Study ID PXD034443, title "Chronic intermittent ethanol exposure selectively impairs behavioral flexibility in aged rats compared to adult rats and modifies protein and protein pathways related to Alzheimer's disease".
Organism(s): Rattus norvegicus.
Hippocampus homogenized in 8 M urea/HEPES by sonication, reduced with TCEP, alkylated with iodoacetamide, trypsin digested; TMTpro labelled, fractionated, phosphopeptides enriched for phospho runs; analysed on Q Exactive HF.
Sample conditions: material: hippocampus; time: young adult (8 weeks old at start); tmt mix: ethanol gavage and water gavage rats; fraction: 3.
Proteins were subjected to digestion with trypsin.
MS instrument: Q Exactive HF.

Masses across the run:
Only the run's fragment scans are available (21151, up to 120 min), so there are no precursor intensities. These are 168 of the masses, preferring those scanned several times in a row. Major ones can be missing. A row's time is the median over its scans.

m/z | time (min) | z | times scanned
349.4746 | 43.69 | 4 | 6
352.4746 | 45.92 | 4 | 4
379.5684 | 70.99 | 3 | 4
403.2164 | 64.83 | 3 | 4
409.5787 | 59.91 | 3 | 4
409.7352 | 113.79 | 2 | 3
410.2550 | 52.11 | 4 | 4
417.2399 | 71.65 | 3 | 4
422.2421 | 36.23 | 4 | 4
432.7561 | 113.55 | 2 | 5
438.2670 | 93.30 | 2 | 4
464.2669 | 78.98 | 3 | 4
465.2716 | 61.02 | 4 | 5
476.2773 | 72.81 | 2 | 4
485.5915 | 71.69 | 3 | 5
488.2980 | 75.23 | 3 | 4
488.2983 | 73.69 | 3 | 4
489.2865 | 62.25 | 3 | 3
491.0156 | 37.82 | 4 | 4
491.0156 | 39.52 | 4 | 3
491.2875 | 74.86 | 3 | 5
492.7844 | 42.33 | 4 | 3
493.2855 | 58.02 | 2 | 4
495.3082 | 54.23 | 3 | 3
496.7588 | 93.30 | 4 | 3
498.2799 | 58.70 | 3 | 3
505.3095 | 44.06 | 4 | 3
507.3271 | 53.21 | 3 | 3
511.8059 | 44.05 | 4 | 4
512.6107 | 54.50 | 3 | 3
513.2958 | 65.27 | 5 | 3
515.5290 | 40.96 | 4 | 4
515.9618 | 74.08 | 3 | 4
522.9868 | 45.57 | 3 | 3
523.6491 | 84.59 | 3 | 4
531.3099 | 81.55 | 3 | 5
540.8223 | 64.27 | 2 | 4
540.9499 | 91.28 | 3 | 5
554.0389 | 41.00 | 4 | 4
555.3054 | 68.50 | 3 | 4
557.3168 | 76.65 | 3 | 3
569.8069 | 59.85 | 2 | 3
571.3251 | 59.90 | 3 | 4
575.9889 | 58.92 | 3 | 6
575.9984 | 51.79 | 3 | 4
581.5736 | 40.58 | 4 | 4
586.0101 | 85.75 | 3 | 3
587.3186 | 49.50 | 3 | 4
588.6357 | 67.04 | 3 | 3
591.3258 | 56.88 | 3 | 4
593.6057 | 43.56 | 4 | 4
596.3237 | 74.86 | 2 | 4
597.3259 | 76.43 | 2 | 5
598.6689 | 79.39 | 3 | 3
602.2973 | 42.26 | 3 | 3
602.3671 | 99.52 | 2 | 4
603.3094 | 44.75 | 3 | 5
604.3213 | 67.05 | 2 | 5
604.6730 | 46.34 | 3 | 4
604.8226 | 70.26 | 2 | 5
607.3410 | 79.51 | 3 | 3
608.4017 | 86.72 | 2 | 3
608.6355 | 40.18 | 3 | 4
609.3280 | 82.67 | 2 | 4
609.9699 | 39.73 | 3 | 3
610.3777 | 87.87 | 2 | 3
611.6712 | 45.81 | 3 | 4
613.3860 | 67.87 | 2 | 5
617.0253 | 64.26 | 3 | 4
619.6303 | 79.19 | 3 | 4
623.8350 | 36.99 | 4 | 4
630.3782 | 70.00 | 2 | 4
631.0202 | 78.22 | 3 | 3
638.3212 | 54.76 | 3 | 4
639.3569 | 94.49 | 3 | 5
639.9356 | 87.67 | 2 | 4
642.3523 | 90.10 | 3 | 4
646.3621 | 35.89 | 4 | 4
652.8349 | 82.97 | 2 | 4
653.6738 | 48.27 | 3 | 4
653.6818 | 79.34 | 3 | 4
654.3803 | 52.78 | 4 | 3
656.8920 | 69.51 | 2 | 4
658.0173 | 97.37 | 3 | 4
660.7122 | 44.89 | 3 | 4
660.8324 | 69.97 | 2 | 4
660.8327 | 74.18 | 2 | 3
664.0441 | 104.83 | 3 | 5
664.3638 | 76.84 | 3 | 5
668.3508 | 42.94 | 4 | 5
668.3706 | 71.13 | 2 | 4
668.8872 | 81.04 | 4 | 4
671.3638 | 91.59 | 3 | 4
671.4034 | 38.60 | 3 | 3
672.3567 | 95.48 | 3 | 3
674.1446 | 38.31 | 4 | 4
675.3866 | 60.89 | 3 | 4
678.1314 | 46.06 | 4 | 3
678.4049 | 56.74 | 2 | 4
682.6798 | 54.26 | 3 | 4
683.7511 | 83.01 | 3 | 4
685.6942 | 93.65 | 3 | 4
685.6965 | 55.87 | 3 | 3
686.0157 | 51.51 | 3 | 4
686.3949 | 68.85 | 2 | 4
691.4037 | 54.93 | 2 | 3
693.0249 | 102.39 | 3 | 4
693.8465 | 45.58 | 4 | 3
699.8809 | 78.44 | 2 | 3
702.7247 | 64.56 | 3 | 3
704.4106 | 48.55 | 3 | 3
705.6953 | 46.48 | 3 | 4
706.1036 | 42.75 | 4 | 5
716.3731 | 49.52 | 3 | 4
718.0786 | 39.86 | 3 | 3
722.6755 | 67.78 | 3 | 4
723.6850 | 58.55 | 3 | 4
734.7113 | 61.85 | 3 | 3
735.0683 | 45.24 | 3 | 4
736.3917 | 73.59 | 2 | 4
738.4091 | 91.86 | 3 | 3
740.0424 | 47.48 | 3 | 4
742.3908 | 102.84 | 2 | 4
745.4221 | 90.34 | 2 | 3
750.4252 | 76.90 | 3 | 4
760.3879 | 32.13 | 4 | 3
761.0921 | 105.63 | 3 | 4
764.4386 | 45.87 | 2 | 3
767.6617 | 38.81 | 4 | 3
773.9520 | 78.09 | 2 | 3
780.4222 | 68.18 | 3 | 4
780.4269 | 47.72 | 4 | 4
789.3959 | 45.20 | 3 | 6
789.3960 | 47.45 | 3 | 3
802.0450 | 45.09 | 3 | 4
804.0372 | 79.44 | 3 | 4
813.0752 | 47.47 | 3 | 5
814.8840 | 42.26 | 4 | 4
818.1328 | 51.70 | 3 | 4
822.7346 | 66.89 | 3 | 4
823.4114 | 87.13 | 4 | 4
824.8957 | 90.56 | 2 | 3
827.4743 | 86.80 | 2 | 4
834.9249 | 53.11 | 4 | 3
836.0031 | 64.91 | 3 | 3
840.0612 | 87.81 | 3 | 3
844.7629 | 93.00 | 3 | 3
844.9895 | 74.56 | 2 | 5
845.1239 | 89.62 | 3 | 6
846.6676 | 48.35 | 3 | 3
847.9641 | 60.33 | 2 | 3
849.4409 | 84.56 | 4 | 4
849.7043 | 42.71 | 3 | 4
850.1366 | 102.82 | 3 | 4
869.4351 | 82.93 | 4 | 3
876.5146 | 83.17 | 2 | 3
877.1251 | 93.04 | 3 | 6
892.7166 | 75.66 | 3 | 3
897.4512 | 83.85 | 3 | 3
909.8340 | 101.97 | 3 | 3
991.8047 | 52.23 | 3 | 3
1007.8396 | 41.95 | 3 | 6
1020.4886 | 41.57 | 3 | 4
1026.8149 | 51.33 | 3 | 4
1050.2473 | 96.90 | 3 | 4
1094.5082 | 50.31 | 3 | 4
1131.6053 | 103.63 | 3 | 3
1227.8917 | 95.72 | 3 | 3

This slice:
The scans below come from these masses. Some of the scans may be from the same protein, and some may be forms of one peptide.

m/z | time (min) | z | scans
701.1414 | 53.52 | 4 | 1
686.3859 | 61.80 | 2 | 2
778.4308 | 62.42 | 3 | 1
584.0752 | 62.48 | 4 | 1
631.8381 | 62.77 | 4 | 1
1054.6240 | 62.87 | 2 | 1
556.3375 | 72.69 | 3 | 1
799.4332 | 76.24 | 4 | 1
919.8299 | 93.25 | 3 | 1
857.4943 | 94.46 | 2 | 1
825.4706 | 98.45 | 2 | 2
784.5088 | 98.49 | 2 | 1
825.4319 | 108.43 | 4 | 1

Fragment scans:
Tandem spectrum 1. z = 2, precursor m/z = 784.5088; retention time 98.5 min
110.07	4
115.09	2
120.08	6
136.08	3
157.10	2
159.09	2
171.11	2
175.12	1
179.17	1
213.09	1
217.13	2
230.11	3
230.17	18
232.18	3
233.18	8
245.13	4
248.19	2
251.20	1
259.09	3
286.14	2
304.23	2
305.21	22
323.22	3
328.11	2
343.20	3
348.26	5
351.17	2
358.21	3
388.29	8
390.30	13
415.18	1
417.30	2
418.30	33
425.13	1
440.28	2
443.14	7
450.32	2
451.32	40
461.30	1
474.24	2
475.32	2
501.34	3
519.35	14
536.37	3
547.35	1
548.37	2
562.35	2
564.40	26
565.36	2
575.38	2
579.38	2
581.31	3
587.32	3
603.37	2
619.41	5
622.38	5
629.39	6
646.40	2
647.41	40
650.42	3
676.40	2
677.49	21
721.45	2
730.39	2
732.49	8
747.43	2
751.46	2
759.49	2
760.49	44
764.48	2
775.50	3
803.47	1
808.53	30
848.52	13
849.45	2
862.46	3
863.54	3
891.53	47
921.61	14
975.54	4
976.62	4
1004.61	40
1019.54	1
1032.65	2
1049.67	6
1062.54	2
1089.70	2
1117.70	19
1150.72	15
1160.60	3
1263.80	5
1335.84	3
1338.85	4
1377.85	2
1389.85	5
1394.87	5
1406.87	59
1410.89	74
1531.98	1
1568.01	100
Peak assignments: y1 451.32, y2 564.40, y3 677.49, y4 808.53, y5 921.61, y6 1049.67, y7 1150.72, b1 418.30, b2 519.35, b3 647.41, b4 760.49, b5 891.53, b6 1004.61, b7 1117.70, y6-NH3 1032.65, b2-H2O 501.34, b3-H2O 629.39, a1 390.30, a3 619.41, a4 732.49, a5 863.54, a6 976.62, a7 1089.70, parent-H2O^2 775.50, parent 1568.01, internal TQ 230.11, internal TQI 343.20, internal IML 358.21, internal TQIM 474.24, intact tag 305.21
Possible identities:
1) [+304.2071]-LTQIMLLK[+304.2071] (firm)
Source protein: EFR3 homolog B (Efr3b, A0A8I5ZM57)

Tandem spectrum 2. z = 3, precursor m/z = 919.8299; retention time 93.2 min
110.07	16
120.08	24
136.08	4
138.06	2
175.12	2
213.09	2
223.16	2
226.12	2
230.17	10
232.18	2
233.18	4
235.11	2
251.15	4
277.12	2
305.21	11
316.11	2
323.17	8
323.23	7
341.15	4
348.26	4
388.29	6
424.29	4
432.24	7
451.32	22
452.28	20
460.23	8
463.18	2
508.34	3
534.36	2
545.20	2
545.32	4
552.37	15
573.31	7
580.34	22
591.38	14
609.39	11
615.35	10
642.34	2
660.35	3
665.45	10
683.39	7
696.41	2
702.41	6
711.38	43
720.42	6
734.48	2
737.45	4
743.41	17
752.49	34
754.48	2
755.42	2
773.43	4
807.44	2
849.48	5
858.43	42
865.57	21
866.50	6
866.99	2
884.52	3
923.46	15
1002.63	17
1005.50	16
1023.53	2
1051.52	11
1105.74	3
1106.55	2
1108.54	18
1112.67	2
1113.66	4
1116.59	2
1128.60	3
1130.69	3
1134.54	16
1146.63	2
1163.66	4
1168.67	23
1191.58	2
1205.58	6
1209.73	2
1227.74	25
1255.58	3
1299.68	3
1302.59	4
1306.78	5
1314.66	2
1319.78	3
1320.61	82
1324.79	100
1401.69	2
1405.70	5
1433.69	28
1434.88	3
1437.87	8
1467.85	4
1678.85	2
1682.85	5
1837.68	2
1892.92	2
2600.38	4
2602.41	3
Peak assignments: y1 451.32, y2 552.37, y3 665.45, y4 752.49, y5 865.57, y6 1002.63, y7 1130.69, y8 1227.74, y9 1324.79, y10 1437.87, b1 452.28, b2 615.35, b3 743.41, b4 858.43, b5 1005.50, b6 1134.54, b7 1205.58, b8 1320.61, b9 1433.69, b13 1892.92, y2-H2O 534.36, y4-H2O 734.48, y7-H2O 1112.67, y7-NH3 1113.66, y8-H2O 1209.73, y9-H2O 1306.78, b8-H2O 1302.59, a1 424.29, a6 1106.55, a9 1405.70, internal HL-CO 223.16, internal PQ 226.12, internal HL 251.15, internal FE 277.12, internal EAD 316.11, internal PPQ 323.17, internal PPQH 460.23, internal DFEA 463.18, internal PPQHL 573.31, internal PPQHLS 660.35, immonium H 110.07, immonium F 120.08, immonium Y 136.08, intact tag 305.21
Possible identities:
1) [+304.2071]-FYQDFEADIPPQHLSLTK[+304.2071] (firm)
Source protein: Secretory carrier-associated membrane protein 5 (Scamp5, Q9JKE3)

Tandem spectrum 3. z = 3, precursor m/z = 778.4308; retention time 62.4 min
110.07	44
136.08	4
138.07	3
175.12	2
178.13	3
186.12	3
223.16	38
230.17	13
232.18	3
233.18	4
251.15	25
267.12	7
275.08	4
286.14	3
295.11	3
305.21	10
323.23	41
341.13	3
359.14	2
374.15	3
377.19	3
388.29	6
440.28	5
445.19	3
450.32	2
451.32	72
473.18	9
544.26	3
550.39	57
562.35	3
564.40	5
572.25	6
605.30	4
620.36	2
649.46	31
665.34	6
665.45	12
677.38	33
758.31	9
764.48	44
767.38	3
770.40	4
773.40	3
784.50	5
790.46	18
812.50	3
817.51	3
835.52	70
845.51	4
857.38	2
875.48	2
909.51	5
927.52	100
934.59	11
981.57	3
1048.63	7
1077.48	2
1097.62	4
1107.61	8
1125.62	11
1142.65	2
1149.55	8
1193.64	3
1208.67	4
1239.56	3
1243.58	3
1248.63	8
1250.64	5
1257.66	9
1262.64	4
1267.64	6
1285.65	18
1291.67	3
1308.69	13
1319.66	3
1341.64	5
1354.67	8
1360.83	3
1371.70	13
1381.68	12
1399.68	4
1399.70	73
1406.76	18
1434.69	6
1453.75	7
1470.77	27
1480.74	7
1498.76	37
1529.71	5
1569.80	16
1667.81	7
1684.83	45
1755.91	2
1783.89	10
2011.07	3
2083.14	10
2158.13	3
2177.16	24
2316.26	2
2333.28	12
Peak assignments: y1 451.32, y2 550.39, y3 649.46, y4 764.48, y5 835.52, y6 934.59, y7 1048.63, y8 1208.67, y10 1406.76, b5 812.50, b6 927.52, b8 1125.62, b9 1285.65, b10 1399.70, b11 1498.76, b12 1569.80, b13 1684.83, b14 1783.89, y5-H2O 817.51, b6-H2O 909.51, b8-H2O 1107.61, b9-H2O 1267.64, b10-H2O 1381.68, b11-H2O 1480.74, b13-NH3 1667.81, a5 784.50, a8 1097.62, a9 1257.66, a10 1371.70, a11 1470.77, a14 1755.91, parent 2333.28, internal C[+57.0215]N 275.08, internal VAD 286.14, internal PTC[+57.0215]-H2O 341.13, internal PTC[+57.0215] 359.14, internal C[+57.0215]NV 374.15, internal C[+57.0215]NVA 445.19, internal PTC[+57.0215]N 473.18, internal PTC[+57.0215]NV 572.25, immonium H 110.07, intact tag 305.21
Possible identities:
1) [+304.2071]-HIGSIDPTC[+57.0215]NVADVVK[+304.2071] (firm)
Source protein: Protein-serine/threonine kinase (Pdk3, A6IPZ9)

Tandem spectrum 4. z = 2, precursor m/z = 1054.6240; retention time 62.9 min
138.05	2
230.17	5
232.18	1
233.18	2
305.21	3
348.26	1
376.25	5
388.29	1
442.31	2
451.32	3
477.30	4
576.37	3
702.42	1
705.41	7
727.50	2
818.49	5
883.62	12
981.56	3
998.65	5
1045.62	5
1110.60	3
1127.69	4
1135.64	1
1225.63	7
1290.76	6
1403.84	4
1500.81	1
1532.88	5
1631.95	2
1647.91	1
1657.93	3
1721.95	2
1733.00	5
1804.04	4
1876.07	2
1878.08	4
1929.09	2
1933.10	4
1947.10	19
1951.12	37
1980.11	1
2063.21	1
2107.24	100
Peak assignments: y1 451.32, y2 883.62, y3 998.65, y4 1127.69, y5 1290.76, y6 1403.84, y6^2 702.42, y7 1532.88, y8 1631.95, y9 1733.00, b1 376.25, b2 477.30, b3 576.37, b4 705.41, b5 818.49, b6 981.56, b7 1110.60, b8 1225.63, b9 1657.93, a1 348.26, parent-H2O^2 1045.62, intact tag 305.21
Possible identities:
1) [+304.2071]-ATVELYEDK[+304.2071]K[+304.2071] (firm)
Source protein: Protein-serine/threonine kinase (Pdk3, A6IPZ9)

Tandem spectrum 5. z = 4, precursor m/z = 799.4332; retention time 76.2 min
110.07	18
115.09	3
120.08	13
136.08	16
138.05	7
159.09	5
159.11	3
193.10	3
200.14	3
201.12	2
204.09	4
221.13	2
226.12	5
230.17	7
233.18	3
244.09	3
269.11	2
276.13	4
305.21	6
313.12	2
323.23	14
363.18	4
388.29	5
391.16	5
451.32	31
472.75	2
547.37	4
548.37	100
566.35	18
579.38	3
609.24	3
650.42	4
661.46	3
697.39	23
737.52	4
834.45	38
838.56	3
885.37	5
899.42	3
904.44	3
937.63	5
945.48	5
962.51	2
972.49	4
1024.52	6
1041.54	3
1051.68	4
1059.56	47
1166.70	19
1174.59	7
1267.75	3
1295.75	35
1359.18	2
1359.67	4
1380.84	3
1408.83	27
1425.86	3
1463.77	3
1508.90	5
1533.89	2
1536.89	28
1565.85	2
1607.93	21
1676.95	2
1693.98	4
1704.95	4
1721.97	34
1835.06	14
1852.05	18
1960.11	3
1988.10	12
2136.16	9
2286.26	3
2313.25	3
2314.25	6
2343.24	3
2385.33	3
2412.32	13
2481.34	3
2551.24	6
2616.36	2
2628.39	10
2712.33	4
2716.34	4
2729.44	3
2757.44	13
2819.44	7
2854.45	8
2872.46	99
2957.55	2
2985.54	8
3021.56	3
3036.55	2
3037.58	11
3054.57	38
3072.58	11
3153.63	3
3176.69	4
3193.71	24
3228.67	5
Peak assignments: y1 451.32, y2 566.35, y3 697.39, y4 834.45, y5 962.51, y6 1059.56, y7 1174.59, b1 737.52, b2 838.56, b3 937.63, b4 1051.68, b5 1166.70, b6 1295.75, b7 1408.83, b8 1536.89, b9 1607.93, b10 1721.97, b11 1835.06, b13 2136.16, y5-NH3 945.48, y5-H2O^2 472.75, y6-H2O 1041.54, b10-NH3 1704.95, b15-H2O 2343.24, a6 1267.75, a7 1380.84, a8 1508.90, a10 1693.98, internal TV 201.12, internal PQ 226.12, internal HM 269.11, internal PQH 363.18, internal PQHMD 609.24, immonium H 110.07, immonium W 159.09, intact tag 305.21
Possible identities:
1) [+304.2071]-K[+304.2071]TVNDELQANIWDPQHMDK[+304.2071] (firm)
Source protein: EFR3 homolog B (Efr3b, A0A8I5ZM57)

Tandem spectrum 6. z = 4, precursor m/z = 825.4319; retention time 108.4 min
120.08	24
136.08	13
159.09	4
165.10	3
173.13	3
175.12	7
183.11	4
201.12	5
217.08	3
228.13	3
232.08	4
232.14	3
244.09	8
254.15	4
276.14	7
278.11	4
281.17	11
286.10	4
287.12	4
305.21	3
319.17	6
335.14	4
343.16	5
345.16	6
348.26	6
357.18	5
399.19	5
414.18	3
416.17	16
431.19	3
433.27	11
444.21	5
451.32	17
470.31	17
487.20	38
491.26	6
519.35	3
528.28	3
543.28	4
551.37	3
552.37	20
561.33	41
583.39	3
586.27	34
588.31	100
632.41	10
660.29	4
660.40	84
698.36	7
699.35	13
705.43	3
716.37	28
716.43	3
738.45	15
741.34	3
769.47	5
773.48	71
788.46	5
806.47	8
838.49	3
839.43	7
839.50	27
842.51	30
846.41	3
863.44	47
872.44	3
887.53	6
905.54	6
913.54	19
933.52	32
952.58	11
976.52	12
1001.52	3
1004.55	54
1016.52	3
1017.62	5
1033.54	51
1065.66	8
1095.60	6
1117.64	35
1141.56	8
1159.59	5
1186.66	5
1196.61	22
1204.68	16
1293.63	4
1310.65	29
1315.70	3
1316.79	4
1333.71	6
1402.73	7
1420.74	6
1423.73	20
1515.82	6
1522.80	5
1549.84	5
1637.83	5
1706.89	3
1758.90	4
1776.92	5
Peak assignments: y1 175.12, y2 232.14, y3 319.17, y5 491.26, y6 588.31, y7 716.37, y8 863.44, y9 976.52, y10 1033.54, y11 1196.61, y12 1310.65, y13 1423.73, y14 1522.80, y15 1637.83, b1 433.27, b2 561.33, b3 660.40, b4 773.48, b5 933.52, b6 1004.55, b7 1117.64, b8 1204.68, b9 1333.71, b10 1420.74, b13 1776.92, y7-H2O 698.36, y8-NH3 846.41, y10-NH3 1016.52, y12-NH3 1293.63, b8-H2O 1186.66, b9-H2O 1315.70, b10-H2O 1402.73, b11-H2O 1515.82, b13-H2O 1758.90, a3 632.41, internal LS-CO 173.13, internal LS-H2O 183.11, internal LS 201.12, internal SE 217.08, internal QV 228.13, internal C[+57.0215]A 232.08, internal QD 244.09, internal FQ 276.14, internal NY 278.11, internal NYG 335.14, internal QDV 343.16, internal LC[+57.0215]A 345.16, internal LQD 357.18, internal SLQD 444.21, immonium F 120.08, immonium Y 136.08, intact tag 305.21
Possible identities:
1) [+304.2071]-QQVLC[+57.0215]ALSESLQDVLNYGLFQPATSGR (firm)
Source protein: SH3 and multiple ankyrin repeat domains protein 1 (Shank1, Q9WV48)

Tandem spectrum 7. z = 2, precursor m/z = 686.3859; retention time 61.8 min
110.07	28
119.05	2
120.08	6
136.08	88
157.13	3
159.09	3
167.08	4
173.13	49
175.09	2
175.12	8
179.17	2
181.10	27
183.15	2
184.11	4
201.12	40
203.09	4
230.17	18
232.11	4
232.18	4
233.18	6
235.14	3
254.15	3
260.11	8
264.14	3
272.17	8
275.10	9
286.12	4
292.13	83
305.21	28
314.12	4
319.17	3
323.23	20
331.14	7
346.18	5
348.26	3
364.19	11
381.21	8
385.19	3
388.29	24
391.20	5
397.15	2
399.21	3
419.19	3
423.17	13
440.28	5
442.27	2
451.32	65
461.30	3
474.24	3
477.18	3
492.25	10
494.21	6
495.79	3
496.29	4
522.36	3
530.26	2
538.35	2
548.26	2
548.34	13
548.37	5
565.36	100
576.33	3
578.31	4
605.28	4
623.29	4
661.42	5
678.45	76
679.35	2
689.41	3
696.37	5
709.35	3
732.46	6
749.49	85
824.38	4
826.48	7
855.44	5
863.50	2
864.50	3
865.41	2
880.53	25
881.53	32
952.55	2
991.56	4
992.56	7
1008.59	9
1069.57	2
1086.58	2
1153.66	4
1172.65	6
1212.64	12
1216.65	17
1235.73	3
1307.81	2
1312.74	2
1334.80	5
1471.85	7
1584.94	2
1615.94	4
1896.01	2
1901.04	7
Peak assignments: y1 451.32, y2 565.36, y3 678.45, y4 749.49, y5 880.53, y6 1008.59, b2 201.12, b3 364.19, b4 492.25, b5 623.29, y2-NH3 548.34, y3-NH3 661.42, y4-NH3 732.46, y5-NH3 863.50, y6-NH3 991.56, b3-H2O 346.18, b4-H2O 474.24, b5-H2O 605.28, a2 173.13, internal MA-CO 175.09, internal MA 203.09, internal QM-CO 232.11, internal QM 260.11, internal YQ-CO 264.14, internal YQ 292.13, internal QMA 331.14, internal VYQ 391.20, internal YQM 423.17, internal YQMA 494.21, immonium Y 136.08, intact tag 305.21
Possible identities:
1) TVYQMALNK[+304.2071] (firm)
Source protein: SH3 and multiple ankyrin repeat domains protein 1 (Shank1, Q9WV48)

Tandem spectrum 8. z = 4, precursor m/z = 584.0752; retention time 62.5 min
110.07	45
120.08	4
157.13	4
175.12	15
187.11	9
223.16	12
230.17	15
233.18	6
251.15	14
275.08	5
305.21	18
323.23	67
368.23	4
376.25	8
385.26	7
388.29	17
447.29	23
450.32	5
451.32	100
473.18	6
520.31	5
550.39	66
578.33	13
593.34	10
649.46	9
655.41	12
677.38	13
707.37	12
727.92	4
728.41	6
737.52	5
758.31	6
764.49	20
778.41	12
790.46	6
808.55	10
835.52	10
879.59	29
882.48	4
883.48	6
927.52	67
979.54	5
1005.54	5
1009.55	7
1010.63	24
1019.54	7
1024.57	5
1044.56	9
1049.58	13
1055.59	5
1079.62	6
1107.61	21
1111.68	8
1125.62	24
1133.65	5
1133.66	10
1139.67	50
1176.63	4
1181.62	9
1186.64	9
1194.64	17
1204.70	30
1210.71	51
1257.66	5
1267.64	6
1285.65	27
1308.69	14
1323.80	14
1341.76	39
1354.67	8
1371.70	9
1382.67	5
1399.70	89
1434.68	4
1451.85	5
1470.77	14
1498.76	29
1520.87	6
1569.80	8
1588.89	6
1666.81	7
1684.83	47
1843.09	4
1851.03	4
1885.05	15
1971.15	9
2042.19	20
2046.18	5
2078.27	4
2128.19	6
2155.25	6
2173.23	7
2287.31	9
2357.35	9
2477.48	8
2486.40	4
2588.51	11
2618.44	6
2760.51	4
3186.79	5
Same neutral mass as scan 3, in a different charge state and at about the same time. Recurring here: scan 3's b11, b12, b13, y1, y2, y3, y4 and y5.
Peak assignments: y1 451.32, y2 550.39, y3 649.46, y4 764.49, y5 835.52, b6 927.52, b7 1024.57, b8 1125.62, b9 1285.65, b10 1399.70, b11 1498.76, b12 1569.80, b13 1684.83, b8-H2O 1107.61, b9-H2O 1267.64, b10-NH3 1382.67, b13-H2O 1666.81, a9 1257.66, a10 1371.70, a11 1470.77, internal PTC[+57.0215]N 473.18, immonium H 110.07, intact tag 305.21
Possible identities:
1) [+304.2071]-HIGSIDPTC[+57.0215]NVADVVK[+304.2071] (firm)
Source protein: Protein-serine/threonine kinase (Pdk3, A6IPZ9)

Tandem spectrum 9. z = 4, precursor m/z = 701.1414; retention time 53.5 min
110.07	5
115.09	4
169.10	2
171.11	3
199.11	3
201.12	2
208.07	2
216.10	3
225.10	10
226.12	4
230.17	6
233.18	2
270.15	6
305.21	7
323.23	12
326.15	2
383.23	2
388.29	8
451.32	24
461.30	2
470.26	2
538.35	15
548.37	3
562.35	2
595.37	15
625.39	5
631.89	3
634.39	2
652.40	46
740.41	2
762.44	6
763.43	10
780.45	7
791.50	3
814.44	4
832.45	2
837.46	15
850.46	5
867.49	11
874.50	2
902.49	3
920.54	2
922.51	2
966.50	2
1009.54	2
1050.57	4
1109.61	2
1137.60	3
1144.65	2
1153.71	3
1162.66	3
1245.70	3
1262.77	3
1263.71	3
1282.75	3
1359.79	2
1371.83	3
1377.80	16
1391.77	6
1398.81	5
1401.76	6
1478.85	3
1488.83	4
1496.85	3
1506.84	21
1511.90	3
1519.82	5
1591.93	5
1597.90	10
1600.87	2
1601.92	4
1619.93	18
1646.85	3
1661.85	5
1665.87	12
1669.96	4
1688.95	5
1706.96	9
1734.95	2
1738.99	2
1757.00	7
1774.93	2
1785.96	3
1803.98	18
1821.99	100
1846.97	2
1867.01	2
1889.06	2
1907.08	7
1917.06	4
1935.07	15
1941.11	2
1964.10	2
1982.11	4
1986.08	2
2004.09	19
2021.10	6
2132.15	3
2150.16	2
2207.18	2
Peak assignments: y1 451.32, y2 538.35, y3 595.37, y4 652.40, y5 780.45, y6 867.49, b6 1262.77, b6^2 631.89, b7 1377.80, b8 1506.84, b9 1619.93, b10 1706.96, b11 1821.99, b12 1935.07, b14 2150.16, b15 2207.18, y4-H2O 634.39, y5-H2O 762.44, y5-NH3 763.43, y6-NH3 850.46, b7-H2O 1359.79, b8-H2O 1488.83, b9-H2O 1601.92, b10-H2O 1688.95, b11-H2O 1803.98, b11-H2O^2 902.49, b12-H2O 1917.06, b13-H2O 2004.09, b14-H2O 2132.15, a8 1478.85, a9 1591.93, a12 1907.08, internal SL 201.12, internal SQ 216.10, internal HTS 326.15, immonium H 110.07, intact tag 305.21
Possible identities:
1) [+304.2071]-SHTSLK[+304.2071]DELSDISQGGSK[+304.2071] (firm)
Source protein: C-Jun-amino-terminal kinase-interacting protein 4 (Spag9, E9PSJ4)

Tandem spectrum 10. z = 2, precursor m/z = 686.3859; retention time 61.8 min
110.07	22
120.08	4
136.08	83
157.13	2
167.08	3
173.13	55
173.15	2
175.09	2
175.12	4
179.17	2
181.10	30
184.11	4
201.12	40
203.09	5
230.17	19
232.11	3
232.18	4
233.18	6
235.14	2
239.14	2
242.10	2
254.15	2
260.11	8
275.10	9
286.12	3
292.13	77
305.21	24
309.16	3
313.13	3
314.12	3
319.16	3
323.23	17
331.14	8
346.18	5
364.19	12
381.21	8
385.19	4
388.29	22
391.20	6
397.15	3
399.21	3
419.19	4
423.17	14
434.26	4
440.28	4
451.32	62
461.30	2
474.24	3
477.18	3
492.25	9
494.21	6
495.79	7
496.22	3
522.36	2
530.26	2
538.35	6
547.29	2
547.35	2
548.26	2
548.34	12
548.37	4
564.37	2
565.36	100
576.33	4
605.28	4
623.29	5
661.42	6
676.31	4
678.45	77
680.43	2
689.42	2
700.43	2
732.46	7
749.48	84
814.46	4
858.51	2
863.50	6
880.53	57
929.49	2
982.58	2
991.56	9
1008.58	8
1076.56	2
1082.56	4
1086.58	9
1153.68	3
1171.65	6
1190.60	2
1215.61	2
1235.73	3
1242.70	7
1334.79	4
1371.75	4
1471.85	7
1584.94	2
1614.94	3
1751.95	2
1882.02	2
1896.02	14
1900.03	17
Same precursor as scan 7 and at about the same time. Recurring here: that scan's b4, b5, y1, y2, y3, y4, y5 and y6.
Peak assignments: y1 451.32, y2 565.36, y3 678.45, y4 749.48, y5 880.53, y6 1008.58, y7 1171.65, b2 201.12, b3 364.19, b4 492.25, b5 623.29, y2-H2O 547.35, y2-NH3 548.34, y3-NH3 661.42, y4-NH3 732.46, y5-NH3 863.50, y6-NH3 991.56, b3-H2O 346.18, b4-H2O 474.24, b5-H2O 605.28, b6-H2O 676.31, a2 173.13, internal MA-CO 175.09, internal MA 203.09, internal QM-CO 232.11, internal QM 260.11, internal YQ 292.13, internal QMA 331.14, internal VYQ 391.20, internal YQM 423.17, internal YQMA 494.21, immonium Y 136.08, intact tag 305.21
Possible identities:
1) TVYQMALNK[+304.2071] (firm)
Source protein: SH3 and multiple ankyrin repeat domains protein 1 (Shank1, Q9WV48)

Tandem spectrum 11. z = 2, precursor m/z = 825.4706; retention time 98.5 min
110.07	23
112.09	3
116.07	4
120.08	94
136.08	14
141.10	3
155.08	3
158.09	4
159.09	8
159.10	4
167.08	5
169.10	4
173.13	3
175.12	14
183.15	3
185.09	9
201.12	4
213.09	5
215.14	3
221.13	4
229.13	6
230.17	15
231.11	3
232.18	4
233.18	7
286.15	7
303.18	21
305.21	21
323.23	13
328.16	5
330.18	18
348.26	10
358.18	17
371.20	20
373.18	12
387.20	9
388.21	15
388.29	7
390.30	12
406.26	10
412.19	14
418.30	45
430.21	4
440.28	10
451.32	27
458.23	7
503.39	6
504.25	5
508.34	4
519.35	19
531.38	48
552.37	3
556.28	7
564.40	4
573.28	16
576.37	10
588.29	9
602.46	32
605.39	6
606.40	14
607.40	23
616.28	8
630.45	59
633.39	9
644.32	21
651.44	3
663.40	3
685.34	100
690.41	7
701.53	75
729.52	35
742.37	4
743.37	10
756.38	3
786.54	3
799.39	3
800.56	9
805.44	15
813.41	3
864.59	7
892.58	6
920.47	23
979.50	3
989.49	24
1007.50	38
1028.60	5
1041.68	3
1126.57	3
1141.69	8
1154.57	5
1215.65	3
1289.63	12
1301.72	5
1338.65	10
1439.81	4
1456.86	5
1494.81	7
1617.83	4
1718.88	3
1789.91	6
Peak assignments: no assignments
Possible identities: no confident match

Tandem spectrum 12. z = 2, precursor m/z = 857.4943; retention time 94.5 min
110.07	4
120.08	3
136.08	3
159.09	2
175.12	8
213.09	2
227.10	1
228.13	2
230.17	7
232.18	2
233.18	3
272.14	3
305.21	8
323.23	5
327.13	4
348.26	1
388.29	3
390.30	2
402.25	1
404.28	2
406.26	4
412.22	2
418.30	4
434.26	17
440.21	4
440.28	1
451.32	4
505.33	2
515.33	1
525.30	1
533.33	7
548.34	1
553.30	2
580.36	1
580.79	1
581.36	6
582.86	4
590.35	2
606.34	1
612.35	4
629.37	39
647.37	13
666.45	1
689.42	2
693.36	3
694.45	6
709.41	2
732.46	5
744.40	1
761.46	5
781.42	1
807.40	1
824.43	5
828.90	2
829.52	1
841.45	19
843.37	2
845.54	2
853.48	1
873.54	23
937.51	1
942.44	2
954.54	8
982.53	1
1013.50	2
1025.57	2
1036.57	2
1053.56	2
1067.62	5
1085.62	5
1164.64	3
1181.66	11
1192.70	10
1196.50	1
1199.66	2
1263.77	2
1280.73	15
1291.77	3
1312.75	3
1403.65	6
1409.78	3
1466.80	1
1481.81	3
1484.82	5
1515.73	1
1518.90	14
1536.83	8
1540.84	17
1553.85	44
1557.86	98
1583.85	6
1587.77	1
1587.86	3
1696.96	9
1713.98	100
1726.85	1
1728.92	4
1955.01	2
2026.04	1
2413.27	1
Peak assignments: y1 175.12, y3 402.25, y4 515.33, y5 629.37, y6 744.40, y7 841.45, y8 954.54, y9 1067.62, y10 1181.66, y11 1280.73, b1 434.26, b2 533.33, b3 647.37, b5 873.54, b7 1085.62, b8 1199.66, b9 1312.75, y2-NH3 272.14, y5-NH3 612.35, y7-NH3 824.43, y8-NH3 937.51, y10-NH3 1164.64, a1 406.26, a2 505.33, a5 845.54, parent 1713.98, internal PDN 327.13, internal LPDN 440.21, internal VNLL 440.28, internal PDNLL 553.30, intact tag 305.21
Possible identities:
1) [+304.2071]-EVNLLPDNLLNR (firm)
Source protein: Protein-serine/threonine kinase (Pdk3, A6IPZ9)

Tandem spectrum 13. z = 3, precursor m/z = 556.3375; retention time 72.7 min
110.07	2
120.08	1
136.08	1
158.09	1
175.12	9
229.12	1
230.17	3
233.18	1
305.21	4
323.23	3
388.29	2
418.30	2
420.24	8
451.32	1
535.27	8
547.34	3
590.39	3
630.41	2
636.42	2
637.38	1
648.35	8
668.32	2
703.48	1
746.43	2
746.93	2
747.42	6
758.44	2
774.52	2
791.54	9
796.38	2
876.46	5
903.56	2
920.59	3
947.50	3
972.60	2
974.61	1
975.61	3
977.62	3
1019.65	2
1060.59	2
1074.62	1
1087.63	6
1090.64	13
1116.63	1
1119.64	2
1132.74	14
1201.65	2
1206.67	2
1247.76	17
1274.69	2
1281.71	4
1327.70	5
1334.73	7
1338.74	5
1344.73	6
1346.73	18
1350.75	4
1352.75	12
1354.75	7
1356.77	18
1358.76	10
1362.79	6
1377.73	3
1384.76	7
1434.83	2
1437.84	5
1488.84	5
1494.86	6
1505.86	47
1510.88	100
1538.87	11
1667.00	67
Peak assignments: y1 451.32, y4 791.54, y5 920.59, b4 747.42, b5 876.46, b6 947.50, b7 1060.59, y2-NH3 590.39, y3-NH3 703.48, y4-NH3 774.52, y5-NH3 903.56, parent 1667.00, intact tag 305.21
Possible identities:
1) [+304.2071]-EELAEALRK[+304.2071] (good)
Source protein: DNA replication licensing factor MCM4 (Mcm4, A6JSR9)

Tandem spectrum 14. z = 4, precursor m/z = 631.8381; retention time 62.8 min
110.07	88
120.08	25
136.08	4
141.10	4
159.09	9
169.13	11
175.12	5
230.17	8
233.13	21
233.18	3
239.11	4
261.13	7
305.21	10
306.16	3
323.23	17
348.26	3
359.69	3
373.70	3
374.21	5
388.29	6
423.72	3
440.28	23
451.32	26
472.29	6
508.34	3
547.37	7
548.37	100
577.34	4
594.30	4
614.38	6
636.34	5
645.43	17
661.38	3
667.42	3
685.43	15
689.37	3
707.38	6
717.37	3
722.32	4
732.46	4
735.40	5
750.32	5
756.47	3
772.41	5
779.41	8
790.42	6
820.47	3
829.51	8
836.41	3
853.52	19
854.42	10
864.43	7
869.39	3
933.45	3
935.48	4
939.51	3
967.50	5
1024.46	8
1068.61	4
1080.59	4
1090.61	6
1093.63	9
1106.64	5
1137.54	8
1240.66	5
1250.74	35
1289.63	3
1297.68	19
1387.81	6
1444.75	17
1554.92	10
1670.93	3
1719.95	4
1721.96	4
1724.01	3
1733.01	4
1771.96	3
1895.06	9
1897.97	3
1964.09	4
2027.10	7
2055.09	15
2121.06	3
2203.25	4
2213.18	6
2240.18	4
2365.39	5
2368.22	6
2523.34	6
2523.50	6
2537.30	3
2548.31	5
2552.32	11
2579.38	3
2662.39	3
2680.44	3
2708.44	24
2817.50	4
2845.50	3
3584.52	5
Peak assignments: y1 451.32, y2 548.37, y3 685.43, y4 756.47, y5 853.52, y7 1068.61, y9 1240.66, y10 1297.68, y11 1444.75, y12^2 779.41, y13 1670.93, y14 1771.96, b2 261.13, b3 374.21, b7 854.42, b8 967.50, b9 1080.59, b15^2 836.41, y3-H2O 667.42, b6-CH4SO 689.37, b7-CH4SO 790.42, a2 233.13, a8 939.51, internal HT 239.11, internal PAH 306.16, immonium H 110.07, immonium F 120.08, intact tag 305.21
Possible identities:
1) M[+15.9949]LINQHTLLFGGDTNPAHPK[+304.2071] (firm)
Source protein: Protein-serine/threonine kinase (Pdk3, A6IPZ9)

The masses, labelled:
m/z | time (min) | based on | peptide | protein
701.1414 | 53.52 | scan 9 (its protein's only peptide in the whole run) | [+304.2071]-SHTSLK[+304.2071]DELSDISQGGSK[+304.2071] | Spag9 (rests on one peptide)
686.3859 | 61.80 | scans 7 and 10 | TVYQMALNK[+304.2071] | Shank1
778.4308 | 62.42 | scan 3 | [+304.2071]-HIGSIDPTC[+57.0215]NVADVVK[+304.2071] | Pdk3
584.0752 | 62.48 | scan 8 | [+304.2071]-HIGSIDPTC[+57.0215]NVADVVK[+304.2071] | Pdk3
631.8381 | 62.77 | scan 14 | M[+15.9949]LINQHTLLFGGDTNPAHPK[+304.2071] | Pdk3
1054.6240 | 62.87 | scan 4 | [+304.2071]-ATVELYEDK[+304.2071]K[+304.2071] | Pdk3
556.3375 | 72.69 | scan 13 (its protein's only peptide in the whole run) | [+304.2071]-EELAEALRK[+304.2071] | Mcm4 (rests on one peptide)
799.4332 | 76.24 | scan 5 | [+304.2071]-K[+304.2071]TVNDELQANIWDPQHMDK[+304.2071] | Efr3b
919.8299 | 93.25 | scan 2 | [+304.2071]-FYQDFEADIPPQHLSLTK[+304.2071] | Scamp5
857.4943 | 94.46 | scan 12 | [+304.2071]-EVNLLPDNLLNR | Pdk3
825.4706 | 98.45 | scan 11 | no label | -
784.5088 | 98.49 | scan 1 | [+304.2071]-LTQIMLLK[+304.2071] | Efr3b
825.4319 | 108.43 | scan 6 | [+304.2071]-QQVLC[+57.0215]ALSESLQDVLNYGLFQPATSGR | Shank1

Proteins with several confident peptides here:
- Scans 1 and 5: 2 peptides of EFR3 homolog B (Efr3b, A0A8I5ZM57). These scans cover residues 177-195 and 426-433 of its 817 residues.
- Scans 3, 4, 8, 12 and 14: 4 peptides of Protein-serine/threonine kinase (Pdk3, A6IPZ9). These scans cover residues 63-74, 163-198 and 255-264 of its 415 residues.
- Scans 6, 7 and 10: 2 peptides of SH3 and multiple ankyrin repeat domains protein 1 (Shank1, Q9WV48). These scans cover residues 101-127 and 821-829 of its 2167 residues.